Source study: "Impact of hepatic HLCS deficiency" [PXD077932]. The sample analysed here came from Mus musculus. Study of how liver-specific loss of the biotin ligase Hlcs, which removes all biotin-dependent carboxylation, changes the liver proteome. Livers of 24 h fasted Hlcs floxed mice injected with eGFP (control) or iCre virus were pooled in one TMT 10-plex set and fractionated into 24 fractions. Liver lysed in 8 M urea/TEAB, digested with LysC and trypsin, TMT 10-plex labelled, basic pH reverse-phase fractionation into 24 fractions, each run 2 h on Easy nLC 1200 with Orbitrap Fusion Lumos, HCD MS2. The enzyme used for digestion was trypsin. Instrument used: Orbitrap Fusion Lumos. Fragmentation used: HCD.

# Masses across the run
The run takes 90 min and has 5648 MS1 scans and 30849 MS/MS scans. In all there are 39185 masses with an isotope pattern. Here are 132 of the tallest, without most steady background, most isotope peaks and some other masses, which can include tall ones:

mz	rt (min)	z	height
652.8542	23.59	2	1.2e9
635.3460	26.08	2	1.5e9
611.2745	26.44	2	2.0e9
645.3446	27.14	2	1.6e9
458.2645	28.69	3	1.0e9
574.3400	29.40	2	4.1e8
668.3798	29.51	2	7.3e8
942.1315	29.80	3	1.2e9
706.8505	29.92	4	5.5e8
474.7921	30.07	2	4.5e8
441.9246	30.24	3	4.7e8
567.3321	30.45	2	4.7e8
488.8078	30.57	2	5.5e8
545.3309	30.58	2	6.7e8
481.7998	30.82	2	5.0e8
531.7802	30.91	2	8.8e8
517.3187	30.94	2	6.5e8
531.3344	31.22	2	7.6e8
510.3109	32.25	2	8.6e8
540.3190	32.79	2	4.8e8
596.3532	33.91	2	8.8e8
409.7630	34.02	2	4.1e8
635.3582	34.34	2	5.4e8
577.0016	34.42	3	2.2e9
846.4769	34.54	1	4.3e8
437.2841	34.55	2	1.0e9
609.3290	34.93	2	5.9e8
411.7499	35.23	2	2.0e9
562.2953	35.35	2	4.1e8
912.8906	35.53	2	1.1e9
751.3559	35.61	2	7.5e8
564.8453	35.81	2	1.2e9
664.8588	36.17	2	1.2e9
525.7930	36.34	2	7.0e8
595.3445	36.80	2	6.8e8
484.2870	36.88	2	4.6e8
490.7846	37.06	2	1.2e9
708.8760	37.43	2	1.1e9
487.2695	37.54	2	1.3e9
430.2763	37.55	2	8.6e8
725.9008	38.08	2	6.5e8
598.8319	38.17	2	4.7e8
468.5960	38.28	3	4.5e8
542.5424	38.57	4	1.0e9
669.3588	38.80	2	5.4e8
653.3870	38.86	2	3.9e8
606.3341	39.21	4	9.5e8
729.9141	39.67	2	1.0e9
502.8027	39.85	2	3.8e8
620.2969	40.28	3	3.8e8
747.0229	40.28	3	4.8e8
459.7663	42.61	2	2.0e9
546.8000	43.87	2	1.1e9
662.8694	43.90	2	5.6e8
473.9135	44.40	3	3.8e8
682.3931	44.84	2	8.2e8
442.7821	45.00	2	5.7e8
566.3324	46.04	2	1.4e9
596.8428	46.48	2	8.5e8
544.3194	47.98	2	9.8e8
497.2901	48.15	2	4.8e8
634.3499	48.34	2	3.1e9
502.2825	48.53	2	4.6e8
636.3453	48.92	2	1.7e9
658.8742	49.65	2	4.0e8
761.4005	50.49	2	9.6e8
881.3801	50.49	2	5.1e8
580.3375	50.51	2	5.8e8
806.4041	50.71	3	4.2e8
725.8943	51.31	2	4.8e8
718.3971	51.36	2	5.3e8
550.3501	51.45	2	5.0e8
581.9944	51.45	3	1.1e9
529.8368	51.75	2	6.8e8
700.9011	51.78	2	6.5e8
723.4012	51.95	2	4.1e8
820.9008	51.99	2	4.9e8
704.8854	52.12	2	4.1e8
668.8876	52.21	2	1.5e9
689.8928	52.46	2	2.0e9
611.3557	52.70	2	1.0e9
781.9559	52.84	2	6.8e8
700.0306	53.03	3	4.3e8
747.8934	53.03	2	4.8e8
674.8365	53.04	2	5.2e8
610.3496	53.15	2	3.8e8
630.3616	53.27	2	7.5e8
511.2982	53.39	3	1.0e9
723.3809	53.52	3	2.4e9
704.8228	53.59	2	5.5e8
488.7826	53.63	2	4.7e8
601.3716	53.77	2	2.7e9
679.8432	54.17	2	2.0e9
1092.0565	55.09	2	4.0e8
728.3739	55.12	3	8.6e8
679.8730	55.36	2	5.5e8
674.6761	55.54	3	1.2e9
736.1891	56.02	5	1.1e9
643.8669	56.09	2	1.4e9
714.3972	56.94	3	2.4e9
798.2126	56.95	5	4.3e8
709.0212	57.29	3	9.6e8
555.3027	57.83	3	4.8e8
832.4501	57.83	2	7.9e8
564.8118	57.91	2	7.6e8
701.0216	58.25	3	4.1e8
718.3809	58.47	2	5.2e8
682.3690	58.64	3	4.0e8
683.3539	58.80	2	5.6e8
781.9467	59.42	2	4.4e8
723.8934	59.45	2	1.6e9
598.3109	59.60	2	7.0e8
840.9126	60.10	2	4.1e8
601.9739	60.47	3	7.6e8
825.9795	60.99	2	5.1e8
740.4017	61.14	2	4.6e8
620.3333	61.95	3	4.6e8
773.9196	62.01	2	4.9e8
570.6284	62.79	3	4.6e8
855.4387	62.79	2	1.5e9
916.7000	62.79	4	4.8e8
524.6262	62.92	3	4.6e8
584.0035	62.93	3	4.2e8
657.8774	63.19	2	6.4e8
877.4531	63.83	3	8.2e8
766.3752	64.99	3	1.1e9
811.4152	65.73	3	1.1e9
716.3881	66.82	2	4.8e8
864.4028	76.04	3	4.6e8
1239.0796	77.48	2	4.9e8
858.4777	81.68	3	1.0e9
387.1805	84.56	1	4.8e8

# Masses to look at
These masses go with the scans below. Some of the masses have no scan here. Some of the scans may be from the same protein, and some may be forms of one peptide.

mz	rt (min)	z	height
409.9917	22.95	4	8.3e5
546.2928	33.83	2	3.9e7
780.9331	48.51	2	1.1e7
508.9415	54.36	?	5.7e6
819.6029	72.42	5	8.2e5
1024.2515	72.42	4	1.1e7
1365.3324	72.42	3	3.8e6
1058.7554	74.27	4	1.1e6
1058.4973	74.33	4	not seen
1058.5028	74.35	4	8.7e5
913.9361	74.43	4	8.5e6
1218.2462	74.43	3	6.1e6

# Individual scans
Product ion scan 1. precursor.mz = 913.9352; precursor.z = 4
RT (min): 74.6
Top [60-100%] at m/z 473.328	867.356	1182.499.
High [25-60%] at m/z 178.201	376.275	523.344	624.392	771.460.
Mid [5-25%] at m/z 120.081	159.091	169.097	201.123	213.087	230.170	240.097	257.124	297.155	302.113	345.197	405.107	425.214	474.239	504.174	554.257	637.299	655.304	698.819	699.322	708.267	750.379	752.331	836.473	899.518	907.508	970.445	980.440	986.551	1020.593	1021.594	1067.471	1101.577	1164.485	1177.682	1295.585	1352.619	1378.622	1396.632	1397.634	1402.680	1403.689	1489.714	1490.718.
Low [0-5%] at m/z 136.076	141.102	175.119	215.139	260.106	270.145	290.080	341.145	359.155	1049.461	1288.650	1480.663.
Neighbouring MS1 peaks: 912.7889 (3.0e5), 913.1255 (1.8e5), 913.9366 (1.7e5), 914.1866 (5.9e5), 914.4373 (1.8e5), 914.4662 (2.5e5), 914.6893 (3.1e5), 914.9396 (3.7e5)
Peak assignments: {"y1 +K[TMT6plex]": 376.275, "y2 +F": 523.344, "y3 +T": 624.392, "y4 +F": 771.460, "y5 +Q": 899.518, "y6 +S": 986.551, "y7 +D": 1101.577, "y9 +DW": 1402.680, "y10 +S": 1489.714, "b1 +[TMT6plex]-D": 345.197, "b2 +E": 474.239, "b3 +Y": 637.299, "b4 +D": 752.331, "b5 +D": 867.356, "b6 +L": 980.440, "b7 +S": 1067.471, "b8 +D": 1182.499, "b9 +L": 1295.585, "b10 +T": 1396.632, "b7-H2O": 1049.461, "b8-H2O": 1164.485, "b10-H2O": 1378.622, "internal-PA-CO": 141.102, "internal-PA": 169.097, "internal-LS": 201.123, "internal-LT": 215.139, "internal-QQ": 257.124, "internal-TPA": 270.145, "internal-PAQ": 297.155, "internal-DW": 302.113, "internal-QET-H2O": 341.145, "internal-QET": 359.155, "internal-PAQQ": 425.214, "internal-SDWD": 504.174, "internal-PAQQE": 554.257, "internal-PAQQET": 655.304, "imm(F)": 120.081, "imm(Y)": 136.076, "imm(W)": 159.091, "whole tag": 230.170, "b10 M+1": 1397.634, "y9 M+1": 1403.689, "y10 M+1": 1490.718}
Shortlist:
* [TMT6plex]-DEYDDLSDLTPAQQETLSDWDSQFTFK[TMT6plex], 99%
From: Membrane-associated progesterone receptor component 1 (Pgrmc1, O55022)

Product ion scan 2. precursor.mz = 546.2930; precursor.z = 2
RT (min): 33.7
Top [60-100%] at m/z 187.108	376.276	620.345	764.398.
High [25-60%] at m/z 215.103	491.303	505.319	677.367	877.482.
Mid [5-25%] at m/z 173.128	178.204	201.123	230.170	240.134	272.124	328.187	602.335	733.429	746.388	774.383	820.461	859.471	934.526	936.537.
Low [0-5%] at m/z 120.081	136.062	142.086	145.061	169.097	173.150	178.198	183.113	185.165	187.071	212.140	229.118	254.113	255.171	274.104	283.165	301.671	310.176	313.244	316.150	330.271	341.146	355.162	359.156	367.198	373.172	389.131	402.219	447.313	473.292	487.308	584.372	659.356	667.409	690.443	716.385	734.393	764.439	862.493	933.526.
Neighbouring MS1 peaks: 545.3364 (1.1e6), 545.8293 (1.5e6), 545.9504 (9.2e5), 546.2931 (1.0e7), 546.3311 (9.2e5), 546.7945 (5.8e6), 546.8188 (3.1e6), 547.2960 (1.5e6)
Peak assignments: {"y1 +K[TMT6plex]": 376.276, "y2 +E": 505.319, "y3 +D": 620.345, "y4 +L": 733.429, "y5 +S": 820.461, "y6 +G": 877.482, "b2 +DV": 215.103, "b3 +G": 272.124, "b4 +S": 359.156, "y2-H2O": 487.308, "y3-H2O": 602.335, "y5-NH3++": 402.219, "y6-H2O": 859.471, "b3-H2O": 254.113, "b4-H2O": 341.146, "a2": 187.108, "internal-GS": 145.061, "internal-SL-CO": 173.128, "internal-SL-H2O": 183.113, "internal-SL": 201.123, "internal-LD": 229.118, "internal-SLD": 316.150, "internal-GSLD": 373.172, "whole tag": 230.170}
Shortlist:
* DVGSLDEK[TMT6plex], 99%
From: Protein S100-A13 (S100a13, P97352)

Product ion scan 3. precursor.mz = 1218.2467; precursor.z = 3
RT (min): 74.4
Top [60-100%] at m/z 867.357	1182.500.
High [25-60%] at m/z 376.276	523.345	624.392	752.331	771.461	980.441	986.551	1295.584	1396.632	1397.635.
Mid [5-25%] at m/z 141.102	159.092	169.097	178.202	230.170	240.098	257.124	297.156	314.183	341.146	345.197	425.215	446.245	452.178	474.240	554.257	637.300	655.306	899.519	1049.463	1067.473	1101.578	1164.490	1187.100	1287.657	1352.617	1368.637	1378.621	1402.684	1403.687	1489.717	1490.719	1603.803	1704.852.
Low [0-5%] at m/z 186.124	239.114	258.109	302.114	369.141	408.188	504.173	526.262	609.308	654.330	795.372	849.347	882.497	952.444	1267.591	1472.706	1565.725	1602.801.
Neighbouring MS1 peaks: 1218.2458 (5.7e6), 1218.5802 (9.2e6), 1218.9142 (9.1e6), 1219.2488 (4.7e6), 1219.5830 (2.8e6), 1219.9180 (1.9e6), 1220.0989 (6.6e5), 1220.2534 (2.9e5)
The same neutral mass as scan 1, at another charge and at about the same time. Recurring here: that scan's y2, y3, y4, y5, y6, y7, y9 and y10.
Peak assignments: {"y1 +K[TMT6plex]": 376.276, "y2 +F": 523.345, "y3 +T": 624.392, "y4 +F": 771.461, "y5 +Q": 899.519, "y6 +S": 986.551, "y7 +D": 1101.578, "y8 +W": 1287.657, "y9 +D": 1402.684, "y10 +S": 1489.717, "y11 +L": 1602.801, "b1 +[TMT6plex]-D": 345.197, "b2 +E": 474.240, "b3 +Y": 637.300, "b4 +D": 752.331, "b5 +D": 867.357, "b6 +L": 980.441, "b7 +S": 1067.473, "b8 +D": 1182.500, "b9 +L": 1295.584, "b10 +T": 1396.632, "y5-NH3": 882.497, "b5-H2O": 849.347, "b7-H2O": 1049.463, "b8-H2O": 1164.490, "b10-H2O": 1378.621, "a2": 446.245, "a3": 609.308, "a6": 952.444, "a9": 1267.591, "a10": 1368.637, "internal-PA-CO": 141.102, "internal-PA": 169.097, "internal-QE-H2O": 240.098, "internal-QQ": 257.124, "internal-QE": 258.109, "internal-PAQ": 297.156, "internal-DW": 302.114, "internal-PAQQ": 425.215, "internal-SDWD": 504.173, "internal-PAQQE": 554.257, "internal-PAQQET": 655.306, "imm(W)": 159.092, "whole tag": 230.170, "b10 M+1": 1397.635, "y9 M+1": 1403.687, "y10 M+1": 1490.719, "y11 M+1": 1603.803}
Shortlist:
* [TMT6plex]-DEYDDLSDLTPAQQETLSDWDSQFTFK[TMT6plex], 99%
From: Membrane-associated progesterone receptor component 1 (Pgrmc1, O55022)

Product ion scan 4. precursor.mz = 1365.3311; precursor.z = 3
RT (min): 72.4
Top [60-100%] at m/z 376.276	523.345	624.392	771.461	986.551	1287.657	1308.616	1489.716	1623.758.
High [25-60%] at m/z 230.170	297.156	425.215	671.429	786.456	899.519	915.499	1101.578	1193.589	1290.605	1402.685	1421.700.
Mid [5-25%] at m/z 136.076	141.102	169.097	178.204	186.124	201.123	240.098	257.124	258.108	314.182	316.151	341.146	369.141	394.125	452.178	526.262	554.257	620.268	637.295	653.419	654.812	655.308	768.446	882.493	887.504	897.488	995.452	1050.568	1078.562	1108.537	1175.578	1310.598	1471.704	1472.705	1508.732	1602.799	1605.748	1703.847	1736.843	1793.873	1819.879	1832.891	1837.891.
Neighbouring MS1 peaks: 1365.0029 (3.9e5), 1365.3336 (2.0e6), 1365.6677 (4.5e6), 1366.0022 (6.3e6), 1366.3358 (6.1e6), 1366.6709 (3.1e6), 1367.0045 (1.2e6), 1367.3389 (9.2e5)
Compared with scan 3, the neutral mass is about 441.25 Da heavier. The peaks in common include that scan's y4, y5, y6, y7, y8, y9, y10 and y11. Moved by the same mass: scan 3's b1 to 786.456 (b5 here), b2 to 915.499 (b6 here), b3 to 1078.562 (b7 here), b4 to 1193.589 (b8 here), b5 to 1308.616 (b9 here).
Peak assignments: {"y1 +K[TMT6plex]": 376.276, "y2 +F": 523.345, "y3 +T": 624.392, "y4 +F": 771.461, "y5 +Q": 899.519, "y6 +S": 986.551, "y7 +D": 1101.578, "y8 +W": 1287.657, "y9 +D": 1402.685, "y10 +S": 1489.716, "y11 +L": 1602.799, "y12 +T": 1703.847, "y13 +E": 1832.891, "b4": 671.429, "b5 +D": 786.456, "b6 +E": 915.499, "b7 +Y": 1078.562, "b8 +D": 1193.589, "b9 +D": 1308.616, "b9++": 654.812, "b10 +L": 1421.700, "b11 +S": 1508.732, "b12 +D": 1623.758, "b13 +L": 1736.843, "b14 +T": 1837.891, "y5-NH3": 882.493, "y10-H2O": 1471.704, "b4-H2O": 653.419, "b5-H2O": 768.446, "b6-H2O": 897.488, "b8-H2O": 1175.578, "b9-H2O": 1290.605, "b12-H2O": 1605.748, "b14-H2O": 1819.879, "a6": 887.504, "a7": 1050.568, "internal-PA-CO": 141.102, "internal-PA": 169.097, "internal-LS": 201.123, "internal-QE-H2O": 240.098, "internal-QQ": 257.124, "internal-QE": 258.108, "internal-PAQ": 297.156, "internal-DLS": 316.151, "internal-YDD": 394.125, "internal-PAQQ": 425.215, "internal-PAQQE": 554.257, "internal-PAQQET": 655.308, "imm(Y)": 136.076, "whole tag": 230.170, "y10-H2O M+1": 1472.705}
Shortlist:
* EALK[TMT6plex]DEYDDLSDLTPAQQETLSDWDSQFTFK[TMT6plex], 99%
From: Membrane-associated progesterone receptor component 1 (Pgrmc1, O55022)

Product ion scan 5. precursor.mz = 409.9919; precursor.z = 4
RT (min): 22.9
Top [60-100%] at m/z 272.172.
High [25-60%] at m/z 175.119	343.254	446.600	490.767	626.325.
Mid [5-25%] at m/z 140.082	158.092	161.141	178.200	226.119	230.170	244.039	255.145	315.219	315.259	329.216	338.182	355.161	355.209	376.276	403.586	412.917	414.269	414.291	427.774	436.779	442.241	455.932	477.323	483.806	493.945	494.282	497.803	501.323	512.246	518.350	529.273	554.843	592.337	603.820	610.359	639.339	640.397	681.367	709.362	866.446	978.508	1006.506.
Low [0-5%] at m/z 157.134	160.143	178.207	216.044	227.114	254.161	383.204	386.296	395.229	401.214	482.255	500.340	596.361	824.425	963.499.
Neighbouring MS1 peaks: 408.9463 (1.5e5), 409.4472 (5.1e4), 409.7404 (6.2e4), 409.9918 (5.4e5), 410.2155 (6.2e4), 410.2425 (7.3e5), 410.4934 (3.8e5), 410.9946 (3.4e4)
Peak assignments: {"y1 +R": 175.119, "y2 +P": 272.172, "y3 +E": 401.214, "y4 +Q": 529.273, "y5 +P": 626.325, "y7++ +TR": 442.241, "y8++ +P": 490.767, "b1 +[TMT6plex]-L": 343.254, "b2 +A": 414.291, "b3 +S": 501.323, "b4++ +R": 329.216, "b8++": 554.843, "b9+++ +Q": 412.917, "b10+++ +E": 455.932, "y1-NH3": 158.092, "y2-H2O": 254.161, "y2-NH3": 255.145, "y3-H2O": 383.204, "y4-NH3": 512.246, "y7-NH3": 866.446, "y8-NH3": 963.499, "y8-NH3++": 482.255, "y10-NH3++": 603.820, "y11-NH3++": 639.339, "b4-NH3": 640.397, "b7-NH3++": 497.803, "b9-NH3++": 610.359, "a1": 315.259, "a2": 386.296, "internal-PQ": 226.119, "internal-PQE": 355.161, "internal-RPT": 355.209, "internal-PTRPQE": 709.362, "whole tag": 230.170}
Shortlist:
* [TMT6plex]-LASRPTRPQEPR, 99%
From: La-related protein 1 (Larp1, Q6ZQ58)

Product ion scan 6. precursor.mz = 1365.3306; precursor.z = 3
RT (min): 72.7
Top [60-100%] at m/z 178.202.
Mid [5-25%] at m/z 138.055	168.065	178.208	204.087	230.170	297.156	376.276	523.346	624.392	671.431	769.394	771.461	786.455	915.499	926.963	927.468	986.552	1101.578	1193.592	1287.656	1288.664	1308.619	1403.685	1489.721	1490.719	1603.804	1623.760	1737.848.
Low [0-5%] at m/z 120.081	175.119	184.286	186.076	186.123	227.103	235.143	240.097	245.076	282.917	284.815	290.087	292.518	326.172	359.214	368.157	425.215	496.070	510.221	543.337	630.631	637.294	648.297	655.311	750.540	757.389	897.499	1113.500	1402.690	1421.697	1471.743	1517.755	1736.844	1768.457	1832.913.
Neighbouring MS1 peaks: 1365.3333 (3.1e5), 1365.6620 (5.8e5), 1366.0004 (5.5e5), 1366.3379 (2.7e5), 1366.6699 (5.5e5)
Same precursor as scan 4 and at about the same time. Shared peaks include scan 4's y2, y3, y4, y6, y7, y8, y9 and y10.
Peak assignments: {"y1 +K[TMT6plex]": 376.276, "y2 +F": 523.346, "y3 +T": 624.392, "y4 +F": 771.461, "y6 +SQ": 986.552, "y7 +D": 1101.578, "y8 +W": 1287.656, "y9 +D": 1402.690, "y10 +S": 1489.721, "b4": 671.431, "b5 +D": 786.455, "b6 +E": 915.499, "b8 +YD": 1193.592, "b9 +D": 1308.619, "b10 +L": 1421.697, "b12 +SD": 1623.760, "b13 +L": 1736.844, "b10-H2O": 1403.685, "b11-H2O": 1490.719, "internal-PAQ": 297.156, "internal-PAQQ": 425.215, "imm(F)": 120.081, "whole tag": 230.170, "y8 M+1": 1288.664, "b13 M+1": 1737.848}
Shortlist:
* EALK[TMT6plex]DEYDDLSDLTPAQQETLSDWDSQFTFK[TMT6plex], 99%
From: Membrane-associated progesterone receptor component 1 (Pgrmc1, O55022)

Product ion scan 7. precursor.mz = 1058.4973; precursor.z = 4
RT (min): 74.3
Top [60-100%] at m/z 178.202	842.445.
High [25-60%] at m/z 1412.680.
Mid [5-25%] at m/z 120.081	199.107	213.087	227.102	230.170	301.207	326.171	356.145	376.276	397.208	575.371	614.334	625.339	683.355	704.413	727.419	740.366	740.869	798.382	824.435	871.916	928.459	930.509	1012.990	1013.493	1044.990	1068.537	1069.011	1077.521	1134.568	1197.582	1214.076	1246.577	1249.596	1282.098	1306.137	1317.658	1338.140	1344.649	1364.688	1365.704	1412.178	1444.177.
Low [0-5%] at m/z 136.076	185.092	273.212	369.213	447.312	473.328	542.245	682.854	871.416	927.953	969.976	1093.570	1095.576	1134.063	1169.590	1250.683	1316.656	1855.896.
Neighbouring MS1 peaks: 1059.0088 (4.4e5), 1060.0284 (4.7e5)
Peak assignments: {"y1 +K[TMT6plex]": 376.276, "y2 +A": 447.312, "y3 +Q": 575.371, "y4 +E": 704.413, "y6 +PE": 930.509, "y7 +Y": 1093.570, "y8++ +R": 625.339, "y9 +D": 1364.688, "y9++": 682.854, "y10++ +D": 740.366, "y12++ +FD": 871.416, "y13++ +I": 927.953, "y15++ +SM[Oxidation]": 1044.990, "y20++": 1338.140, "y22++ +PD": 1444.177, "b1 +[TMT6plex]-A": 301.207, "b4 +PSE": 614.334, "b5 +I": 727.419, "b6 +D": 842.445, "b8 +PE": 1068.537, "b9 +E": 1197.582, "b10 +F": 1344.649, "y15-CH4SO++": 1012.990, "y20-CH4SO++": 1306.137, "y22-CH4SO++": 1412.178, "b6-H2O": 824.435, "a1": 273.212, "a9": 1169.590, "a10": 1316.656, "internal-PS": 185.092, "internal-PE-CO": 199.107, "internal-DP": 213.087, "internal-PE": 227.102, "internal-IDP": 326.171, "internal-PEE": 356.145, "internal-PDLA": 397.208, "internal-PSEID": 542.245, "imm(F)": 120.081, "imm(Y)": 136.076, "whole tag": 230.170, "y10++ M+1": 740.869, "y12++ M+1": 871.916, "y13++ M+1": 928.459, "y15-CH4SO++ M+1": 1013.493, "a10 M+1": 1317.658, "y22-CH4SO++ M+1": 1412.680}
Shortlist:
* [TMT6plex]-APSEIDPEEFPDLAC[Carbamidomethyl]LQ[Deamidated]SM[Oxidation]IFDDDRYPEEQAK[TMT6plex], 90%
From: Tetratricopeptide repeat protein 4 (Ttc4, Q8R3H9)

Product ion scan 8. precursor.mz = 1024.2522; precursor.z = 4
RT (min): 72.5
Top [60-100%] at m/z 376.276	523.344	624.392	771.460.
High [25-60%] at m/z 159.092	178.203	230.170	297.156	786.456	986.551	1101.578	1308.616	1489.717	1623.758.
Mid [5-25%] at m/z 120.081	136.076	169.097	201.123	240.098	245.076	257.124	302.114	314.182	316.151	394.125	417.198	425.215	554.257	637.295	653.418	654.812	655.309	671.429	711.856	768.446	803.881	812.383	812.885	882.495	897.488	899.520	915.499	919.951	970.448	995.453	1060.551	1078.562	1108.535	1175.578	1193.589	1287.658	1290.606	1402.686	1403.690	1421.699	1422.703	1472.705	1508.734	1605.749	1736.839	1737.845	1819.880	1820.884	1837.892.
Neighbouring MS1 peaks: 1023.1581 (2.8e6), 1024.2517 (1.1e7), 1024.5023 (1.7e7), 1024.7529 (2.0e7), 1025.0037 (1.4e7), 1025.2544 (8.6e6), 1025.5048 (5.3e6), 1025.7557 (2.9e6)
Same neutral mass as scan 4, in a different charge state and at about the same time. Recurring here: that scan's y3, y4, y5, y6, y7, y8, y9 and y10.
Peak assignments: {"y1 +K[TMT6plex]": 376.276, "y2 +F": 523.344, "y3 +T": 624.392, "y4 +F": 771.460, "y5 +Q": 899.520, "y6 +S": 986.551, "y7 +D": 1101.578, "y8 +W": 1287.658, "y9 +D": 1402.686, "y10 +S": 1489.717, "b4": 671.429, "b5 +D": 786.456, "b6 +E": 915.499, "b7 +Y": 1078.562, "b8 +D": 1193.589, "b9 +D": 1308.616, "b9++": 654.812, "b10 +L": 1421.699, "b11 +S": 1508.734, "b12 +D": 1623.758, "b12++": 812.383, "b13 +L": 1736.839, "b14 +T": 1837.892, "y5-NH3": 882.495, "b4-H2O": 653.418, "b5-H2O": 768.446, "b6-H2O": 897.488, "b7-H2O": 1060.551, "b8-H2O": 1175.578, "b9-H2O": 1290.606, "b10-H2O": 1403.690, "b12-H2O": 1605.749, "b14-H2O": 1819.880, "internal-PA": 169.097, "internal-LS": 201.123, "internal-DE": 245.076, "internal-QQ": 257.124, "internal-PAQ": 297.156, "internal-DW": 302.114, "internal-DLS": 316.151, "internal-YDD": 394.125, "internal-SDLT": 417.198, "internal-PAQQ": 425.215, "internal-PAQQE": 554.257, "internal-PAQQET": 655.309, "imm(F)": 120.081, "imm(Y)": 136.076, "imm(W)": 159.092, "whole tag": 230.170, "b12++ M+1": 812.885, "b10 M+1": 1422.703, "b13 M+1": 1737.845, "b14-H2O M+1": 1820.884}
Shortlist:
* EALK[TMT6plex]DEYDDLSDLTPAQQETLSDWDSQFTFK[TMT6plex], 99%
From: Membrane-associated progesterone receptor component 1 (Pgrmc1, O55022)

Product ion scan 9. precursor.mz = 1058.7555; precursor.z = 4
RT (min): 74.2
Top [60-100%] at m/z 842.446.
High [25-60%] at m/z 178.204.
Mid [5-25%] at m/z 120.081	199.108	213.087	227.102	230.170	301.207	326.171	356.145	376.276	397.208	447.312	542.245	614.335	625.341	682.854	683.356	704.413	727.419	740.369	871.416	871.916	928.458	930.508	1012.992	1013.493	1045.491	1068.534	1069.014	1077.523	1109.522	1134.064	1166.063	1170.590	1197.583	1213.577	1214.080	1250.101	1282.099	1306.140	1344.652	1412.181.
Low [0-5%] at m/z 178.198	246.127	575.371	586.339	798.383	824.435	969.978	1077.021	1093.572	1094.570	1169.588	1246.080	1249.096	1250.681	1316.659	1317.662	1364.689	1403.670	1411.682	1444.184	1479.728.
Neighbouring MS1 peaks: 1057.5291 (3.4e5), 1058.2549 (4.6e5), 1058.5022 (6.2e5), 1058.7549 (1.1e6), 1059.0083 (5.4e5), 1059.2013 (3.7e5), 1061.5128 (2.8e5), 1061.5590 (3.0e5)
Peak assignments: {"y1 +K[TMT6plex]": 376.276, "y2 +A": 447.312, "y3 +Q": 575.371, "y4 +E": 704.413, "y6 +PE": 930.508, "y7 +Y": 1093.572, "y8++ +R": 625.341, "y9 +D": 1364.689, "y9++": 682.854, "y10 +D": 1479.728, "y10++": 740.369, "y12++ +FD": 871.416, "b1 +[TMT6plex]-A": 301.207, "b4 +PSE": 614.335, "b5 +I": 727.419, "b6 +D": 842.446, "b8 +PE": 1068.534, "b9 +E": 1197.583, "b10 +F": 1344.652, "b6-H2O": 824.435, "a4": 586.339, "a9": 1169.588, "a10": 1316.659, "internal-PE-CO": 199.108, "internal-DP": 213.087, "internal-PE": 227.102, "internal-IDP": 326.171, "internal-PEE": 356.145, "internal-PDLA": 397.208, "internal-PSEID": 542.245, "imm(F)": 120.081, "whole tag": 230.170, "y9++ M+1": 683.356, "y12++ M+1": 871.916, "y7 M+1": 1094.570, "a9 M+1": 1170.590, "a10 M+1": 1317.662}
Shortlist:
* [TMT6plex]-APSEIDPEEFPDLAC[Carbamidomethyl]LQSM[Oxidation]IFDDDRYPEEQAK[TMT6plex] with an M+2 precursor, 90%
* [TMT6plex]-APSEIDPEEFPDLAC[Carbamidomethyl]LQ[Deamidated]SM[Oxidation]IFDDDRYPEEQAK[TMT6plex] with an M+1 precursor, 5%
A deamidated peptide is hard to tell from a heavier isotope of the unmodified one.
From: Tetratricopeptide repeat protein 4 (Ttc4, Q8R3H9)

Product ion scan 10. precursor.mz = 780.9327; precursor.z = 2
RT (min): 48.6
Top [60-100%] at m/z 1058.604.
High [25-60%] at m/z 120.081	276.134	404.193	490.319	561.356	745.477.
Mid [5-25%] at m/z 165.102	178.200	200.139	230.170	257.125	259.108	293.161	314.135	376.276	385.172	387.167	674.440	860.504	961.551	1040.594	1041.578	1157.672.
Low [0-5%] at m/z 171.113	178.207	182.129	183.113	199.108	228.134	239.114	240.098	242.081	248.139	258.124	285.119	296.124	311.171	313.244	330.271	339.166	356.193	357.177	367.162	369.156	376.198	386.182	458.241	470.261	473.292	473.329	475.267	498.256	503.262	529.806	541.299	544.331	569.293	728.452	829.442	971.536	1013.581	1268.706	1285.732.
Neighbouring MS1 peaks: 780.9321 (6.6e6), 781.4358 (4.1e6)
Peak assignments: {"y1 +K[TMT6plex]": 376.276, "y2 +N": 490.319, "y3 +A": 561.356, "y4 +L": 674.440, "y5 +A": 745.477, "y6 +D": 860.504, "y7 +T": 961.551, "y8 +P": 1058.604, "y8++": 529.806, "y9 +V": 1157.672, "y10 +Q": 1285.732, "b2 +FQ": 276.134, "b3 +Q": 404.193, "b4 +V": 503.262, "y2-NH3": 473.292, "y3-NH3": 544.331, "y5-NH3": 728.452, "y8-H2O": 1040.594, "y8-NH3": 1041.578, "y10-NH3": 1268.706, "b2-H2O": 258.124, "b2-NH3": 259.108, "b3-H2O": 386.182, "b3-NH3": 387.167, "a2": 248.139, "a3": 376.198, "a4": 475.267, "internal-PT-CO": 171.113, "internal-PT": 199.108, "internal-QV-CO": 200.139, "internal-QV": 228.134, "internal-QQ": 257.125, "internal-PTD-H2O": 296.124, "internal-PTD": 314.135, "internal-QQV": 356.193, "internal-PTDA": 385.172, "internal-PTDAL": 498.256, "internal-PTDALA": 569.293, "imm(F)": 120.081, "whole tag": 230.170}
Shortlist:
* FQQVPTDALANK[TMT6plex], 99%
From: La-related protein 1 (Larp1, Q6ZQ58)

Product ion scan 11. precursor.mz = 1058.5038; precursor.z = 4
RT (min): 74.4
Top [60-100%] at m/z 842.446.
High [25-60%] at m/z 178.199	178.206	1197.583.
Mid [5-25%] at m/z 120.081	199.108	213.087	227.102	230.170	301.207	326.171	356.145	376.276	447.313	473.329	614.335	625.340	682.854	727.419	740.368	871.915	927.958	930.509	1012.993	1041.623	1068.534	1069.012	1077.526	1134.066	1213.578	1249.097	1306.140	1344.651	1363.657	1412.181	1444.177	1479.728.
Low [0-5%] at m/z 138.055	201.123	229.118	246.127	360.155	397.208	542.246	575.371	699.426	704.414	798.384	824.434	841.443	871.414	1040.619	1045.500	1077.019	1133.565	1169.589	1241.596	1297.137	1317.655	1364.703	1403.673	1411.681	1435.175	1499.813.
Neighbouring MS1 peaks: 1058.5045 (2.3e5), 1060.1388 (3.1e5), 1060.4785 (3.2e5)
Peak assignments: {"y1 +K[TMT6plex]": 376.276, "y2 +A": 447.313, "y3 +Q": 575.371, "y4 +E": 704.414, "y6 +PE": 930.509, "y8++ +RY": 625.340, "y9 +D": 1364.703, "y9++": 682.854, "y10 +D": 1479.728, "y10++": 740.368, "y12++ +FD": 871.414, "y13++ +I": 927.958, "b1 +[TMT6plex]-A": 301.207, "b4 +PSE": 614.335, "b5 +I": 727.419, "b6 +D": 842.446, "b8 +PE": 1068.534, "b9 +E": 1197.583, "b10 +F": 1344.651, "y22-NH3++": 1435.175, "b6-H2O": 824.434, "a5": 699.426, "a9": 1169.589, "internal-PE-CO": 199.108, "internal-ID-CO": 201.123, "internal-DP": 213.087, "internal-PE": 227.102, "internal-ID": 229.118, "internal-IDP": 326.171, "internal-PEE": 356.145, "internal-FPD": 360.155, "internal-PDLA": 397.208, "internal-PSEID": 542.246, "imm(F)": 120.081, "whole tag": 230.170, "y12++ M+1": 871.915}
Shortlist:
* [TMT6plex]-APSEIDPEEFPDLAC[Carbamidomethyl]LQSM[Oxidation]IFDDDRYPEEQAK[TMT6plex] with an M+1 precursor, 90%
From: Tetratricopeptide repeat protein 4 (Ttc4, Q8R3H9)

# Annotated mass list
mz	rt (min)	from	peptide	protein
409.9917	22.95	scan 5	[TMT6plex]-LASRPTRPQEPR	Larp1
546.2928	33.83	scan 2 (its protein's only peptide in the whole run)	DVGSLDEK[TMT6plex]	S100a13 (rests on one peptide)
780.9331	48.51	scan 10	FQQVPTDALANK[TMT6plex]	Larp1
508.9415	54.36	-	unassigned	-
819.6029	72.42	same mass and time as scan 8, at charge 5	EALK[TMT6plex]DEYDDLSDLTPAQQETLSDWDSQFTFK[TMT6plex]	Pgrmc1
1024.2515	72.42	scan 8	EALK[TMT6plex]DEYDDLSDLTPAQQETLSDWDSQFTFK[TMT6plex]	Pgrmc1
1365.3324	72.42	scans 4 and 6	EALK[TMT6plex]DEYDDLSDLTPAQQETLSDWDSQFTFK[TMT6plex]	Pgrmc1
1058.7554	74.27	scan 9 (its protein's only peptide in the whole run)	[TMT6plex]-APSEIDPEEFPDLAC[Carbamidomethyl]LQSM[Oxidation]IFDDDRYPEEQAK[TMT6plex] with an M+2 precursor	Ttc4 (rests on one peptide)
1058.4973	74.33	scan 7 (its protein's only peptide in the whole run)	[TMT6plex]-APSEIDPEEFPDLAC[Carbamidomethyl]LQ[Deamidated]SM[Oxidation]IFDDDRYPEEQAK[TMT6plex]	Ttc4 (rests on one peptide)
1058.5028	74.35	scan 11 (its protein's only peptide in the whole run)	[TMT6plex]-APSEIDPEEFPDLAC[Carbamidomethyl]LQSM[Oxidation]IFDDDRYPEEQAK[TMT6plex] with an M+1 precursor	Ttc4 (rests on one peptide)
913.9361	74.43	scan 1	[TMT6plex]-DEYDDLSDLTPAQQETLSDWDSQFTFK[TMT6plex]	Pgrmc1
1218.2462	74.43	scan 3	[TMT6plex]-DEYDDLSDLTPAQQETLSDWDSQFTFK[TMT6plex]	Pgrmc1

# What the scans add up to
- Scans 1, 3, 4, 6 and 8: 2 peptides of Membrane-associated progesterone receptor component 1 (Pgrmc1, O55022). These scans cover residues 133-163 of its 195 residues.
- Scans 5 and 10: 2 peptides of La-related protein 1 (Larp1, Q6ZQ58). These scans cover residues 241-252 and 719-730 of its 1072 residues.